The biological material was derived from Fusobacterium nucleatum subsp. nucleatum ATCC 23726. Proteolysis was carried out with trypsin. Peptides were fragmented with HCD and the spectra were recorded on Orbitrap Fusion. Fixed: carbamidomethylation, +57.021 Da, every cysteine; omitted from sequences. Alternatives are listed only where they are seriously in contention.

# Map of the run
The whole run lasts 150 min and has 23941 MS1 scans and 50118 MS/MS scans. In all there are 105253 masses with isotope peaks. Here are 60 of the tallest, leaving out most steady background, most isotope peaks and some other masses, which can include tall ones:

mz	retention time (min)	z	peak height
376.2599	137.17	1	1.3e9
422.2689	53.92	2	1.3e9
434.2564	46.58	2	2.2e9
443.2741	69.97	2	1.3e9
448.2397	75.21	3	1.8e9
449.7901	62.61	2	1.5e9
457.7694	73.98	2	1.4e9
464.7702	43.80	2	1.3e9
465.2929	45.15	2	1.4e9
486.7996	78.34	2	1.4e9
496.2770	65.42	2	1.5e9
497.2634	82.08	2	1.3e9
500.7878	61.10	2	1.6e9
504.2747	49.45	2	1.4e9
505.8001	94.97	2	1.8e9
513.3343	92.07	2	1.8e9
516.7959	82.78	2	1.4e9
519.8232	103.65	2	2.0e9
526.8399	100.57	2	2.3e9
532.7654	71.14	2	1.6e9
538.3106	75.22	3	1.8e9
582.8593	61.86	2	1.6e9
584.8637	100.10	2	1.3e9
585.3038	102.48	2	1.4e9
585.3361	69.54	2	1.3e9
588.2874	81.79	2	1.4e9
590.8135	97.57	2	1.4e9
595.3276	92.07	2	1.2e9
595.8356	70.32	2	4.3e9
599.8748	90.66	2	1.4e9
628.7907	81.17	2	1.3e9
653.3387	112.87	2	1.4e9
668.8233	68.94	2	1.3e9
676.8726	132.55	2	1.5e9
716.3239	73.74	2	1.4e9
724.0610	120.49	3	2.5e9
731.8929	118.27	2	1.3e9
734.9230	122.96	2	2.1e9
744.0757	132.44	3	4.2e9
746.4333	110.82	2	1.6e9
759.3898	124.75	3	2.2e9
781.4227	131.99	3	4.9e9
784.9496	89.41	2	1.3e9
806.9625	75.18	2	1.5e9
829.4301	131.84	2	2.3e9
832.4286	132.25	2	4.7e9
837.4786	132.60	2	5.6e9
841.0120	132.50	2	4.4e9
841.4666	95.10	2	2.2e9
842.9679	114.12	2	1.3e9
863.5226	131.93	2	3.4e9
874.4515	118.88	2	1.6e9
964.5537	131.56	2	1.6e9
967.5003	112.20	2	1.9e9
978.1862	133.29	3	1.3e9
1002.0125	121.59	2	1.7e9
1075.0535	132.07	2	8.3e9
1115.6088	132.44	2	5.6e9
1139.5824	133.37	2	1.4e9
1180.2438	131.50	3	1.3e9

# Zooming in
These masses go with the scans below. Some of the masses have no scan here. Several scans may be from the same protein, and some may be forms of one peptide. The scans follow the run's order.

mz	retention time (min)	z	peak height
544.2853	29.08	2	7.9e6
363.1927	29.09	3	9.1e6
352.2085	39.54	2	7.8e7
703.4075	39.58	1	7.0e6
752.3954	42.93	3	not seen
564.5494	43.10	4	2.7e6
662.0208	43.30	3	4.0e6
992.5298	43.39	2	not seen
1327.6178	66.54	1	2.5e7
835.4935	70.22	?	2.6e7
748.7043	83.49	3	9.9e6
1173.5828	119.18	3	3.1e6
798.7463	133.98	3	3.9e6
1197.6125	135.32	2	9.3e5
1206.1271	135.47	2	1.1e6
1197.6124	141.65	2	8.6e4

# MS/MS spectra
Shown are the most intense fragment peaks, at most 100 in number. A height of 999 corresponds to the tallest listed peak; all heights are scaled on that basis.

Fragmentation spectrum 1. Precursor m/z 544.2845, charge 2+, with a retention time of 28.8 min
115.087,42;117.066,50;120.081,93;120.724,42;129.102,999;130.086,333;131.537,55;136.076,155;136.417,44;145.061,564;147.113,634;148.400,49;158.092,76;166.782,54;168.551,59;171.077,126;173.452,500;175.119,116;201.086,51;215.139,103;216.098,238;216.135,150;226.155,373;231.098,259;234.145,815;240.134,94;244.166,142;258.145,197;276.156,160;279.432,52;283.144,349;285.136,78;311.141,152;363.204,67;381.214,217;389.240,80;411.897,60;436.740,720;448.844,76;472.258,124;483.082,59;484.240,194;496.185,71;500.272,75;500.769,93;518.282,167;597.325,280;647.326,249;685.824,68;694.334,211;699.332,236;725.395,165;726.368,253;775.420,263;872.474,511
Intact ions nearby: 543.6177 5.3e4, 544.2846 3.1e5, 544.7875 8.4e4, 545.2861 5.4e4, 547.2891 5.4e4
Proposed peptide: SGAPKEEIEK
Posterior probability: 0.99
Alternatives: nothing close
Source protein: Putative enoyl-[acyl-carrier-protein] reductase II (fabI, D5RC53)
Matched peaks: 117.066: a2, 129.102: y1-H2O, 130.086: y1-NH3, 145.061: b2, 147.113: y1, 216.098: b3, 226.155: PK internal, 258.145: y2-H2O, 276.156: y2, 389.240: y3, 436.740: y7 2+, 472.258: y8 2+, 484.240: PKEE internal, 500.272: y4-H2O, 500.769: y9 2+, 518.282: y4, 597.325: PKEEI internal, 647.326: y5, 699.332: b7, 726.368: PKEEIE internal, 775.420: y6, 872.474: y7

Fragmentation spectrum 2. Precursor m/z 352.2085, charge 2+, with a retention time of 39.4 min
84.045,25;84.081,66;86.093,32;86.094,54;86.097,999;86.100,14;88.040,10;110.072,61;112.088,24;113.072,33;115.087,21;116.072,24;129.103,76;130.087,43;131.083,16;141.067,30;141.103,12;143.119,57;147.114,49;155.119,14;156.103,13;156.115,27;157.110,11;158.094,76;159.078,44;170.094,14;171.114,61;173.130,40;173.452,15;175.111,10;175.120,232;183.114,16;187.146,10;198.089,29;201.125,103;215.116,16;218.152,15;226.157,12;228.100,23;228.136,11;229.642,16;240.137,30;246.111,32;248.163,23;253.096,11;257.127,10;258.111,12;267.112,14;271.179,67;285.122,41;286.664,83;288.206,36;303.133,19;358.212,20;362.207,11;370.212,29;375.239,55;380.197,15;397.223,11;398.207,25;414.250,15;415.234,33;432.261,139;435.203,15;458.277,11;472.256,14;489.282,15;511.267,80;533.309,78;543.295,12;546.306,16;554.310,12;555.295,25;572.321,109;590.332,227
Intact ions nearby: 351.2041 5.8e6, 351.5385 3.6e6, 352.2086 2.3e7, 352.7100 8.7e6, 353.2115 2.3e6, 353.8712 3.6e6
Proposed peptide: LGTGSLR
Posterior probability: 0.99
Alternatives: nothing close
Source protein: Putative enoyl-[acyl-carrier-protein] reductase II (fabI, D5RC53)
Matched peaks: 86.097: immonium L/I, 112.088: immonium R-NH3, 131.083: GT-CO internal, 141.067: GT-H2O internal, 143.119: a2, 157.110: y1-H2O, 158.094: y1-NH3, 159.078: GT internal, 171.114: b2, 173.130: SL-CO internal, 175.120: y1, 183.114: SL-H2O internal, 201.125: SL internal, 228.100: TGS-H2O internal, 246.111: TGS internal, 271.179: y2-NH3, 286.664: y6-H2O 2+, 288.206: y2, 303.133: GTGS internal, 358.212: y3-NH3, 375.239: y3, 398.207: b5-H2O, 414.250: y4-H2O, 415.234: y4-NH3, 432.261: y4, 533.309: y5, 572.321: y6-H2O, 590.332: y6

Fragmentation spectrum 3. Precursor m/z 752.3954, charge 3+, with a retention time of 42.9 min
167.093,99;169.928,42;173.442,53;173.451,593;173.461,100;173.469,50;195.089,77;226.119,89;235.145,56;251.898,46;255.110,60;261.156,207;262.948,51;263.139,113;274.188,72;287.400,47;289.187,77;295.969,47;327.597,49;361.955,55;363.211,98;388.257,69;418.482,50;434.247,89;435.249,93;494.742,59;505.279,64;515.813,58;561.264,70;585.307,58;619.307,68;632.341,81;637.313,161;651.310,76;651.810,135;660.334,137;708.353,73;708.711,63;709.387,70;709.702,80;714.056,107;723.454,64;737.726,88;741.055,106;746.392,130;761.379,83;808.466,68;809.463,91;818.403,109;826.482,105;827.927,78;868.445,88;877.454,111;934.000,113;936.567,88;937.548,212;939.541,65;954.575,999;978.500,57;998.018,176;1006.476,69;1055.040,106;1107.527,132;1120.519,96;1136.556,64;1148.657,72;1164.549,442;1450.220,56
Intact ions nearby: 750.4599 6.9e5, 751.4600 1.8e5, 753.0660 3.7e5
Proposed peptide: DRSTTVTGTSTGHPVRVIENK
Posterior probability: 0.99
Alternatives: nothing close
Source protein: Putative enoyl-[acyl-carrier-protein] reductase II (fabI, D5RC53)
Matched peaks: 167.093: GH-CO internal, 195.089: GH internal, 255.110: b2-NH3, 261.156: y2, 494.742: b10-H2O 2+, 561.264: b5, 632.341: a6, 651.310: b13 2+, 660.334: b6, 714.056: y20 3+, 746.392: precursor-H2O 3+, 761.379: b7, 818.403: b8, 868.445: b17-NH3 2+, 936.567: y8-H2O, 937.548: y8-NH3, 954.575: y8, 998.018: b19 2+, 1006.476: b10, 1055.040: b20 2+, 1107.527: b11, 1136.556: a12, 1148.657: y10, 1164.549: b12

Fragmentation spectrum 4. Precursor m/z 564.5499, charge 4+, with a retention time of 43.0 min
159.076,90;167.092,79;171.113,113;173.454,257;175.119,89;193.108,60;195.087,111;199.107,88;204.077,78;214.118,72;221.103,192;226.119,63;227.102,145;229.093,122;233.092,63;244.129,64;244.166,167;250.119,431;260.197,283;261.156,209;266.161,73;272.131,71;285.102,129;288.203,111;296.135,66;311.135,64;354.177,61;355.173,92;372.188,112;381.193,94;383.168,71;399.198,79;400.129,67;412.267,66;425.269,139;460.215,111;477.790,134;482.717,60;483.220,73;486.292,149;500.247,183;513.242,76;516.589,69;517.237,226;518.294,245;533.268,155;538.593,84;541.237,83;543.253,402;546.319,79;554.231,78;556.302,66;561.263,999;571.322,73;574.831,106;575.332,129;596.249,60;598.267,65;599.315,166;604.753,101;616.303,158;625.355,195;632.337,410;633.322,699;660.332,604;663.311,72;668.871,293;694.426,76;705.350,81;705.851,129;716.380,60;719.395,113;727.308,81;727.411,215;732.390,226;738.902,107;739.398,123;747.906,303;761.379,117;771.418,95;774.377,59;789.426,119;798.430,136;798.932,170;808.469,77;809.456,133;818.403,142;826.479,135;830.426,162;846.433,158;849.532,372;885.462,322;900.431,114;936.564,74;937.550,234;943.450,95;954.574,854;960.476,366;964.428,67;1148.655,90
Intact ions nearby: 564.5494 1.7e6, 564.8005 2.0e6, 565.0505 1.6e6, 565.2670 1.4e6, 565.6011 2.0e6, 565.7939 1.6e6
Same neutral mass as scan 3, at another charge and at about the same time. Recurring here: scan 3's b5, b6, b7, b8, y2, y8 and y10.
Proposed peptide: DRSTTVTGTSTGHPVRVIENK
Posterior probability: 0.99
Alternatives: nothing close
Source protein: Putative enoyl-[acyl-carrier-protein] reductase II (fabI, D5RC53)
Matched peaks: 244.129: y2-NH3, 261.156: y2, 296.135: TGH internal, 372.188: y3-H2O, 381.193: b7 2+, 383.168: STGH internal, 460.215: b4, 477.790: y8 2+, 533.268: a5, 543.253: b5-H2O, 546.319: y9 2+, 561.263: b5, 574.831: y10 2+, 575.332: y10 2+ 13C, 625.355: y11 2+, 632.337: a6, 660.332: b6, 668.871: y12 2+, 694.426: PVRVIE internal, 719.395: y13 2+, 738.902: y14-H2O 2+, 739.398: y14-NH3 2+, 747.906: y14 2+, 761.379: b7, 789.426: y15-H2O 2+, 798.430: y15 2+, 798.932: y15 2+ 13C, 818.403: b8, 936.564: y8-H2O, 937.550: y8-NH3, 954.574: y8, 1148.655: y10
Probable co-eluting peptide: M[Oxidation]HDVVEHNETPELK (3+), giving 260.197: y2, 285.102: b2, 400.129: b3, 486.292: y4, 598.267: b5, 716.380: y6, 727.308: b6, 830.426: y7

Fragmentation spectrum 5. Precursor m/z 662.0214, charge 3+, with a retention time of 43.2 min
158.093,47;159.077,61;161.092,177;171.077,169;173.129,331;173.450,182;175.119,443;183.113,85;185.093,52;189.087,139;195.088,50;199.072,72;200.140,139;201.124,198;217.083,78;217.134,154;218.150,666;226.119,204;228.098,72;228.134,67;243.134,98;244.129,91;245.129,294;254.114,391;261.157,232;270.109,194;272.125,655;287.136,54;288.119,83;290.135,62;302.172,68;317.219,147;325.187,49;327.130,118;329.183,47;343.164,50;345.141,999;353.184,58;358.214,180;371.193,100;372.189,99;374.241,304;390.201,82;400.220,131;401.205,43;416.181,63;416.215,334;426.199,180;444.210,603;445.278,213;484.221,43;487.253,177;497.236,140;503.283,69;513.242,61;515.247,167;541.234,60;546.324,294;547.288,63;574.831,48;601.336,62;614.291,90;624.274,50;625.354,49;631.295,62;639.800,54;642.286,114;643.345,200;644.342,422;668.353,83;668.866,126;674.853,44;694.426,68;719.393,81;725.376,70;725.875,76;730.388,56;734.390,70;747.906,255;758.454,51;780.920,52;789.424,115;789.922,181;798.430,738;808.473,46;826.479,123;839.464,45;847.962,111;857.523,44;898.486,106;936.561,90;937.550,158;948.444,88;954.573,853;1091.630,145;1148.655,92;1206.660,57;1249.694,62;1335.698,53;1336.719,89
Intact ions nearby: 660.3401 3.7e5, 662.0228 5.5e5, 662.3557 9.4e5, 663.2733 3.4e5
Relative to scan 3, the neutral mass is about 271.12 Da lighter. Recurring here: that scan's y2, y8 and y10. Moved by the same mass: scan 3's b5 to 290.135 (b3 here).
Proposed peptide: STTVTGTSTGHPVRVIENK
Posterior probability: 0.99
Alternatives: nothing close
Source protein: Putative enoyl-[acyl-carrier-protein] reductase II (fabI, D5RC53)
Matched peaks: 161.092: a2, 171.077: b2-H2O, 189.087: b2, 244.129: y2-NH3, 261.157: y2, 272.125: b3-H2O, 290.135: b3, 302.172: TTV internal, 371.193: b4-H2O, 372.189: y3-H2O, 390.201: y3, 503.283: y4, 546.324: y9 2+, 574.831: y10 2+, 625.354: y11 2+, 668.866: y12 2+, 694.426: PVRVIE internal, 719.393: y13 2+, 747.906: y14 2+, 758.454: y6, 789.424: b16-NH3 2+, 789.922: y15-NH3 2+, 798.430: y15 2+, 847.962: y16 2+, 857.523: y7, 898.486: y17 2+, 936.561: y8-H2O, 937.550: y8-NH3, 954.573: y8, 1091.630: y9, 1148.655: y10, 1249.694: y11

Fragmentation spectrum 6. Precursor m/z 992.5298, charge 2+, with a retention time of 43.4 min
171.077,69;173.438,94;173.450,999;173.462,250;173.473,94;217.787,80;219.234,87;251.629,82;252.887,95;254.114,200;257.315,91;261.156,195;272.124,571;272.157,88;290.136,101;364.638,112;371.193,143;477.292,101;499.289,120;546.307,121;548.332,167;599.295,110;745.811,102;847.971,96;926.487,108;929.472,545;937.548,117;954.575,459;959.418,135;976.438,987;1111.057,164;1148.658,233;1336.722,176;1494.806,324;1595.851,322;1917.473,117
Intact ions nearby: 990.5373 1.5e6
Same neutral mass as scan 5, at another charge and at about the same time. Recurring here: scan 5's b3, y2, y8, y10 and y16 2+.
Proposed peptide: STTVTGTSTGHPVRVIENK
Posterior probability: 0.90
Alternatives: nothing close
Source protein: Putative enoyl-[acyl-carrier-protein] reductase II (fabI, D5RC53)
Matched peaks: 171.077: b2-H2O, 261.156: y2, 272.124: b3-H2O, 290.136: b3, 371.193: b4-H2O, 847.971: y16 2+, 937.548: y8-NH3, 954.575: y8, 1148.658: y10, 1336.722: y12, 1494.806: y14, 1595.851: y15

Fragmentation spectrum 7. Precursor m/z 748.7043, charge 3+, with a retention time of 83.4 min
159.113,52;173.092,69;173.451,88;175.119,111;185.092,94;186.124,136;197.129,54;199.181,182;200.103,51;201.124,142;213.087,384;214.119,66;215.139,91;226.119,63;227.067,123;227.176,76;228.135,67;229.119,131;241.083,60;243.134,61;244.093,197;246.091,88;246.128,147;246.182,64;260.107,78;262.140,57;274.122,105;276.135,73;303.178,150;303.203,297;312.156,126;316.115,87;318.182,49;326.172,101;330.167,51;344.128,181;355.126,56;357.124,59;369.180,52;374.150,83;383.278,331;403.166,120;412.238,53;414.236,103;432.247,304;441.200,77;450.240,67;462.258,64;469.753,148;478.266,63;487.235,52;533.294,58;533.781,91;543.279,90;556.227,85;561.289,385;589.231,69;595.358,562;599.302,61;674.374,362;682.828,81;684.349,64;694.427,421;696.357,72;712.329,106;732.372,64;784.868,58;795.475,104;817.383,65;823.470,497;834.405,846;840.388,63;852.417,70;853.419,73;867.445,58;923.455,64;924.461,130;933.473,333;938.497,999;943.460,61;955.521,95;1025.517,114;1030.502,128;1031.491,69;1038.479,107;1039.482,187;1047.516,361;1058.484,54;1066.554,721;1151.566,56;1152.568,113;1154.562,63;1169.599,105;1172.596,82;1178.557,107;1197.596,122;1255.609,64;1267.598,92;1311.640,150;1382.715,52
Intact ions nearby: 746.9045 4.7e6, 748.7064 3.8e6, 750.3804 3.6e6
Proposed peptide: LLRPDVEDQMNVCIEEGVK
Posterior probability: 0.99
Alternatives: nothing close
Source protein: Putative enoyl-[acyl-carrier-protein] reductase II (fabI, D5RC53)
Matched peaks: 185.092: PD-CO internal, 186.124: NV-CO internal, 199.181: a2, 201.124: VE-CO internal, 213.087: PD internal, 214.119: NV internal, 215.139: IE-CO internal, 227.176: b2, 229.119: VE internal, 243.134: IE internal, 244.093: DQ internal, 246.091: MN internal, 246.128: CI-CO internal, 246.182: y2, 260.107: QM internal, 274.122: CI internal, 303.203: y3, 312.156: PDV internal, 316.115: EEG internal, 374.150: QMN internal, 383.278: b3, 403.166: CIE internal, 412.238: b7 2+, 414.236: y4-H2O, 432.247: y4, 441.200: PDVE internal, 469.753: b8 2+, 487.235: NVCI internal, 533.781: b9 2+, 543.279: y5-H2O, 556.227: PDVED internal, 561.289: y5, 595.358: b5, 599.302: b10 2+, 674.374: y6, 694.427: b6, 795.475: a7, 817.383: y7-NH3, 823.470: b7, 834.405: y7, 933.473: y8, 938.497: b8, 1047.516: y9, 1066.554: b9, 1169.599: a10, 1178.557: y10, 1197.596: b10, 1311.640: b11

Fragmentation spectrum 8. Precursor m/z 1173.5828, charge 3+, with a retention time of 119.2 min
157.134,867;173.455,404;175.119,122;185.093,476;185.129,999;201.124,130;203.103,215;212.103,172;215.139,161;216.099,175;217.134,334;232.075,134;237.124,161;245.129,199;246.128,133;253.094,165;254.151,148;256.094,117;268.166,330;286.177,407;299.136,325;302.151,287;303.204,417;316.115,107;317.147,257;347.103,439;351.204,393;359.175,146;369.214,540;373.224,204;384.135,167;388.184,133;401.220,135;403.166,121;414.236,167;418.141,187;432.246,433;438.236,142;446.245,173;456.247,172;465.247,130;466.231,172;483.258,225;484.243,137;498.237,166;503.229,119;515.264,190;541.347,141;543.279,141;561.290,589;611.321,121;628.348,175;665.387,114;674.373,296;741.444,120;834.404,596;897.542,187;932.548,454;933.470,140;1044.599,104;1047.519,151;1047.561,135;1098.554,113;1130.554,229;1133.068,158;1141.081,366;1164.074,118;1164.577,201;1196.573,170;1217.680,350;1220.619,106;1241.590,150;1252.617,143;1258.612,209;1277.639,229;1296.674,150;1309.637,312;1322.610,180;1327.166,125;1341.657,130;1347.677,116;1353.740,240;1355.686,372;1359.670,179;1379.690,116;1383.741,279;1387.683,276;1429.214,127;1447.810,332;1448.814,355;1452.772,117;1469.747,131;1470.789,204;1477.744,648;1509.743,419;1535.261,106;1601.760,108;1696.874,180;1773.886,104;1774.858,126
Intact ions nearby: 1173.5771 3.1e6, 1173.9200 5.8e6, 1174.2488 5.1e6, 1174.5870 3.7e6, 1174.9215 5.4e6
Relative to scan 7, the neutral mass is about 1274.64 Da heavier. Recurring here: scan 7's y3, y4, y5, y6, y7, y8 and y9.
Proposed peptide: AITTNPFGVNLMLLRPDVEDQM[Oxidation]NVCIEEGVK
Posterior probability: 0.95
Alternatives: nothing close
Source protein: Putative enoyl-[acyl-carrier-protein] reductase II (fabI, D5RC53)
Matched peaks: 157.134: a2, 185.129: b2, 268.166: b3-H2O, 286.177: b3, 299.136: TTN-H2O internal, 302.151: PFG internal, 303.204: y3, 316.115: EEG internal, 317.147: TTN internal, 359.175: NPF internal, 369.214: b4-H2O, 401.220: PFGV internal, 403.166: CIE internal, 414.236: y4-H2O, 432.246: y4, 483.258: b5-H2O, 484.243: b5-NH3, 515.264: PFGVN internal, 543.279: y5-H2O, 561.290: y5, 628.348: PFGVNL internal, 674.373: y6, 834.404: y7, 933.470: y8, 1047.519: y9, 1098.554: y19-CH4SO 2+, 1130.554: y19 2+, 1220.619: y21-CH4SO 2+, 1252.617: y21 2+, 1258.612: y11-CH4SO, 1277.639: y22-CH4SO 2+, 1309.637: y22 2+, 1322.610: y11, 1355.686: y24-CH4SO 2+, 1387.683: y24 2+, 1477.744: y26-CH4SO 2+, 1509.743: y26 2+, 1535.261: b27-H2O 2+, 1601.760: y14-CH4SO

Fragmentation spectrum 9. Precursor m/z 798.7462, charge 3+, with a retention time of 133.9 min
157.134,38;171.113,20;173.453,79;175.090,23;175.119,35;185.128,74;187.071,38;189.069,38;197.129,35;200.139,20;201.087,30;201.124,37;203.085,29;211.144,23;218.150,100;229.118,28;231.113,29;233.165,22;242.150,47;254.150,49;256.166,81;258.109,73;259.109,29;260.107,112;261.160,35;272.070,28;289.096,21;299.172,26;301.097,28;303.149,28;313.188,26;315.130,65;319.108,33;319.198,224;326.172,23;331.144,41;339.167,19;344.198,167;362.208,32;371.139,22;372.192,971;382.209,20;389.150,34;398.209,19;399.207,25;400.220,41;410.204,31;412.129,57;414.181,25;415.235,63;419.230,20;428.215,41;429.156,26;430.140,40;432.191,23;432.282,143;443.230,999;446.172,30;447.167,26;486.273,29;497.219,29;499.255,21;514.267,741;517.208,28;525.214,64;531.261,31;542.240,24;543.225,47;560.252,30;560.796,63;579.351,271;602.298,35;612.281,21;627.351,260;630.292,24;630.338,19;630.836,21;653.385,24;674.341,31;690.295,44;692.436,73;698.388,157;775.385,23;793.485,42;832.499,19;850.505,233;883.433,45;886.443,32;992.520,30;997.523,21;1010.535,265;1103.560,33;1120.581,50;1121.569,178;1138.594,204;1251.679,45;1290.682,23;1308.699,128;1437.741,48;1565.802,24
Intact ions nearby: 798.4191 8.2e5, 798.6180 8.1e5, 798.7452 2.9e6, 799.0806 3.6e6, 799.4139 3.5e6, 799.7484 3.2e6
Proposed peptide: [Gln->pyro-Glu]-QFLAALAMGAEGIQCGTIFLTAK
Posterior probability: 0.99
Alternatives: nothing close
Source protein: Putative enoyl-[acyl-carrier-protein] reductase II (fabI, D5RC53)
Matched peaks: 157.134: LA-CO internal, 171.113: GI internal, 175.090: AM-CO internal, 185.128: LA internal, 187.071: EG internal, 189.069: MG internal, 200.139: y2-H2O, 201.087: AE internal, 201.124: y2-NH3, 203.085: AM internal, 218.150: y2, 231.113: a2, 233.165: FL-CO internal, 242.150: IQ internal, 256.166: LAA internal, 258.109: GAE internal, 259.109: b2, 260.107: AMG internal, 261.160: FL internal, 289.096: QC internal, 299.172: GIQ internal, 301.097: CGT-H2O internal, 315.130: GAEG internal, 319.108: CGT internal, 319.198: y3, 331.144: AMGA internal, 344.198: a3, 362.208: TIF internal, 372.192: b3, 389.150: MGAE internal, 415.235: a4, 419.230: GTIF internal, 428.215: EGIQ internal, 432.191: CGTI internal, 432.282: y4, 443.230: b4, 447.167: QCGT internal, 486.273: a5, 514.267: b5, 560.796: y10-H2O 2+, 579.351: y5, 627.351: b6, 692.436: y6, 698.388: b7, 793.485: y7, 832.499: y8-H2O, 850.505: y8, 886.443: b9, 992.520: y9-H2O, 1010.535: y9, 1120.581: y10-H2O, 1121.569: y10-NH3, 1138.594: y10, 1251.679: y11, 1290.682: y12-H2O, 1308.699: y12, 1437.741: y13, 1565.802: y15

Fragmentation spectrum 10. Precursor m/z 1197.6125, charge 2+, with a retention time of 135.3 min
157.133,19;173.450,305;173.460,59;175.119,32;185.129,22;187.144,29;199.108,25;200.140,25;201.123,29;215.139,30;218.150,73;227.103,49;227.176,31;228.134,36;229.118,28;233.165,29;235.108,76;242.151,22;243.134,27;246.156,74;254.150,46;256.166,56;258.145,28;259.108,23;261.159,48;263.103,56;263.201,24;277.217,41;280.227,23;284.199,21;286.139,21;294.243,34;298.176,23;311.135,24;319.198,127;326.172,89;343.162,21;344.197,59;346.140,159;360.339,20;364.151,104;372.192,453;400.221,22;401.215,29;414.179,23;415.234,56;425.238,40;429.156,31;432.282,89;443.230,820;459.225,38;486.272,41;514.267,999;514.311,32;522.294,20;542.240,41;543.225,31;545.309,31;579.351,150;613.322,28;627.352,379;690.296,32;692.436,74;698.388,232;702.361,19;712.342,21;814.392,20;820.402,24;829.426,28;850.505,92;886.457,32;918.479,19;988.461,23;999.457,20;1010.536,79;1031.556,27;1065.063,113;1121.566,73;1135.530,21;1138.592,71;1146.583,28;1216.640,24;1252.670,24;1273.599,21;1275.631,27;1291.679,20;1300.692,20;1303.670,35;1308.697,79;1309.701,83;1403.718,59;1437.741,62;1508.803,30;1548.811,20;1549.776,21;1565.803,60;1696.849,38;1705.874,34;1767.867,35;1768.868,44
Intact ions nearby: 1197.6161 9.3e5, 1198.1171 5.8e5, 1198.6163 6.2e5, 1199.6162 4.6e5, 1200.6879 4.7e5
Same neutral mass as scan 9, in a different charge state. The peaks in common include that scan's y5, y6, y8, y9, y10, y12, y13 and y15.
Proposed peptide: [Gln->pyro-Glu]-QFLAALAMGAEGIQCGTIFLTAK
Posterior probability: 0.99
Alternatives: nothing close
Source protein: Putative enoyl-[acyl-carrier-protein] reductase II (fabI, D5RC53)
Matched peaks: 157.133: LA-CO internal, 185.129: LA internal, 187.144: TI-CO internal, 200.140: y2-H2O, 201.123: y2-NH3, 215.139: TI internal, 218.150: y2, 233.165: FL-CO internal, 242.151: IQ internal, 256.166: LAA internal, 259.108: b2, 261.159: FL internal, 319.198: y3, 344.197: a3, 372.192: b3, 415.234: a4, 432.282: y4, 443.230: b4, 486.272: a5, 514.267: b5, 579.351: y5, 627.352: b6, 692.436: y6, 698.388: b7, 829.426: b8, 850.505: y8, 886.457: b9, 1010.536: y9, 1121.566: y10-NH3, 1138.592: y10, 1291.679: y12-NH3, 1308.697: y12, 1309.701: y12 13C, 1437.741: y13, 1565.803: y15, 1696.849: y16, 1767.867: y17, 1768.868: y17 13C

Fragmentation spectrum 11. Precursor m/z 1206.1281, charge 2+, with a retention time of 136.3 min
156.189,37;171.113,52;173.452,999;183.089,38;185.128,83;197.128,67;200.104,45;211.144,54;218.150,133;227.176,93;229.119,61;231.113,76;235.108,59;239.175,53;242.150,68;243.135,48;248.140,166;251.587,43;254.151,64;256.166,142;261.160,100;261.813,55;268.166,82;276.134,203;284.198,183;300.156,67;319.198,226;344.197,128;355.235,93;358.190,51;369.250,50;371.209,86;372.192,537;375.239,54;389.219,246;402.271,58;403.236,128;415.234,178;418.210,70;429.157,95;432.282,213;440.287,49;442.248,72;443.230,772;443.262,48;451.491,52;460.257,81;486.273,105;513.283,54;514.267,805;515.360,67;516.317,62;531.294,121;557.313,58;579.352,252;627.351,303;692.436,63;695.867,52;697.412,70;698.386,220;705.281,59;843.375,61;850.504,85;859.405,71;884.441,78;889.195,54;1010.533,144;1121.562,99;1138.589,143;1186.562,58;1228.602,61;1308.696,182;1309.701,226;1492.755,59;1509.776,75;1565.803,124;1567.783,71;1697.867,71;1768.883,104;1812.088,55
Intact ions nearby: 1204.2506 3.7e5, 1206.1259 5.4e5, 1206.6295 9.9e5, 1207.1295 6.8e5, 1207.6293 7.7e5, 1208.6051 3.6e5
Compared with scan 9, the neutral mass is about 17.02 Da heavier. Shared peaks include that scan's y4, y5, y6, y8, y9, y10, y12 and y15. Moved by the same mass: that scan's b2 to 276.134, b3 to 389.219, b4 to 460.257, b5 to 531.294.
Proposed peptide: QFLAALAMGAEGIQCGTIFLTAK
Posterior probability: 0.99
Alternatives: nothing close
Source protein: Putative enoyl-[acyl-carrier-protein] reductase II (fabI, D5RC53)
Matched peaks: 171.113: GI internal, 185.128: LA internal, 218.150: y2, 242.150: IQ internal, 248.140: a2, 256.166: LAA internal, 261.160: FL internal, 276.134: b2, 300.156: EGI internal, 319.198: y3, 369.250: LAAL internal, 371.209: b3-H2O, 372.192: b3-NH3, 389.219: b3, 403.236: FLAA internal, 432.282: y4, 442.248: b4-H2O, 443.230: b4-NH3, 460.257: b4, 513.283: b5-H2O, 514.267: b5-NH3, 531.294: b5, 579.352: y5, 627.351: b6-NH3, 692.436: y6, 698.386: b7-NH3, 850.504: y8, 884.441: y17 2+, 1010.533: y9, 1121.562: y10-NH3, 1138.589: y10, 1308.696: y12, 1309.701: y12 13C, 1565.803: y15

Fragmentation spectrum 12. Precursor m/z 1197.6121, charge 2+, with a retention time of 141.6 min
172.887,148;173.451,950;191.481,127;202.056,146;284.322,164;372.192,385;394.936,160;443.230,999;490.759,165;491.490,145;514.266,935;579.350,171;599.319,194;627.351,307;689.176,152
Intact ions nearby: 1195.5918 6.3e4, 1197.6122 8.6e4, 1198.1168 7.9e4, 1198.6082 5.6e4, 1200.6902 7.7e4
Proposed peptide: Q[Ammonia-loss]FLAALAMGAEGIQCGTIFLTAK
Posterior probability: 0.30
Alternatives: QFLAALAMGAEGIQ[Ammonia-loss]CGTIFLTAK (0.05)
Too few site-determining ions to place the modification firmly.
Source protein: Putative enoyl-[acyl-carrier-protein] reductase II (fabI, D5RC53), if the peptide is right
Matched peaks for the leading candidate: 372.192: b3, 443.230: b4, 514.266: b5, 579.350: y5, 627.351: b6

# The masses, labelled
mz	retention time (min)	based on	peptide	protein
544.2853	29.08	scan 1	SGAPKEEIEK	fabI
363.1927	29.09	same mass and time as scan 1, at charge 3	SGAPKEEIEK	fabI
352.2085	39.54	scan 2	LGTGSLR	fabI
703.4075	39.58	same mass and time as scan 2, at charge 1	LGTGSLR	fabI
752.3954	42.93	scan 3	DRSTTVTGTSTGHPVRVIENK	fabI
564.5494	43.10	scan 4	DRSTTVTGTSTGHPVRVIENK	fabI
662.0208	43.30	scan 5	STTVTGTSTGHPVRVIENK	fabI
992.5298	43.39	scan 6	STTVTGTSTGHPVRVIENK	fabI
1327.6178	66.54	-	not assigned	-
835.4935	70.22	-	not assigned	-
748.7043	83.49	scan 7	LLRPDVEDQMNVCIEEGVK	fabI
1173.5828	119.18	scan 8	AITTNPFGVNLMLLRPDVEDQM[Oxidation]NVCIEEGVK	fabI
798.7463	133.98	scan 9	[Gln->pyro-Glu]-QFLAALAMGAEGIQCGTIFLTAK	fabI
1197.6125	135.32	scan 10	[Gln->pyro-Glu]-QFLAALAMGAEGIQCGTIFLTAK	fabI
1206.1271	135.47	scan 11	QFLAALAMGAEGIQCGTIFLTAK	fabI
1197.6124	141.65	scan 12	Q[Ammonia-loss]FLAALAMGAEGIQCGTIFLTAK (only a guess)	fabI, if the peptide is right

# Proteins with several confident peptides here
- Scans 1, 2, 3, 4, 5, 6, 7, 8, 9, 10 and 11: 7 peptides of Putative enoyl-[acyl-carrier-protein] reductase II (fabI, D5RC53). These scans cover residues 61-91, 177-199, 216-236 and 247-263 of its 318 residues. Scan 12 may belong here too.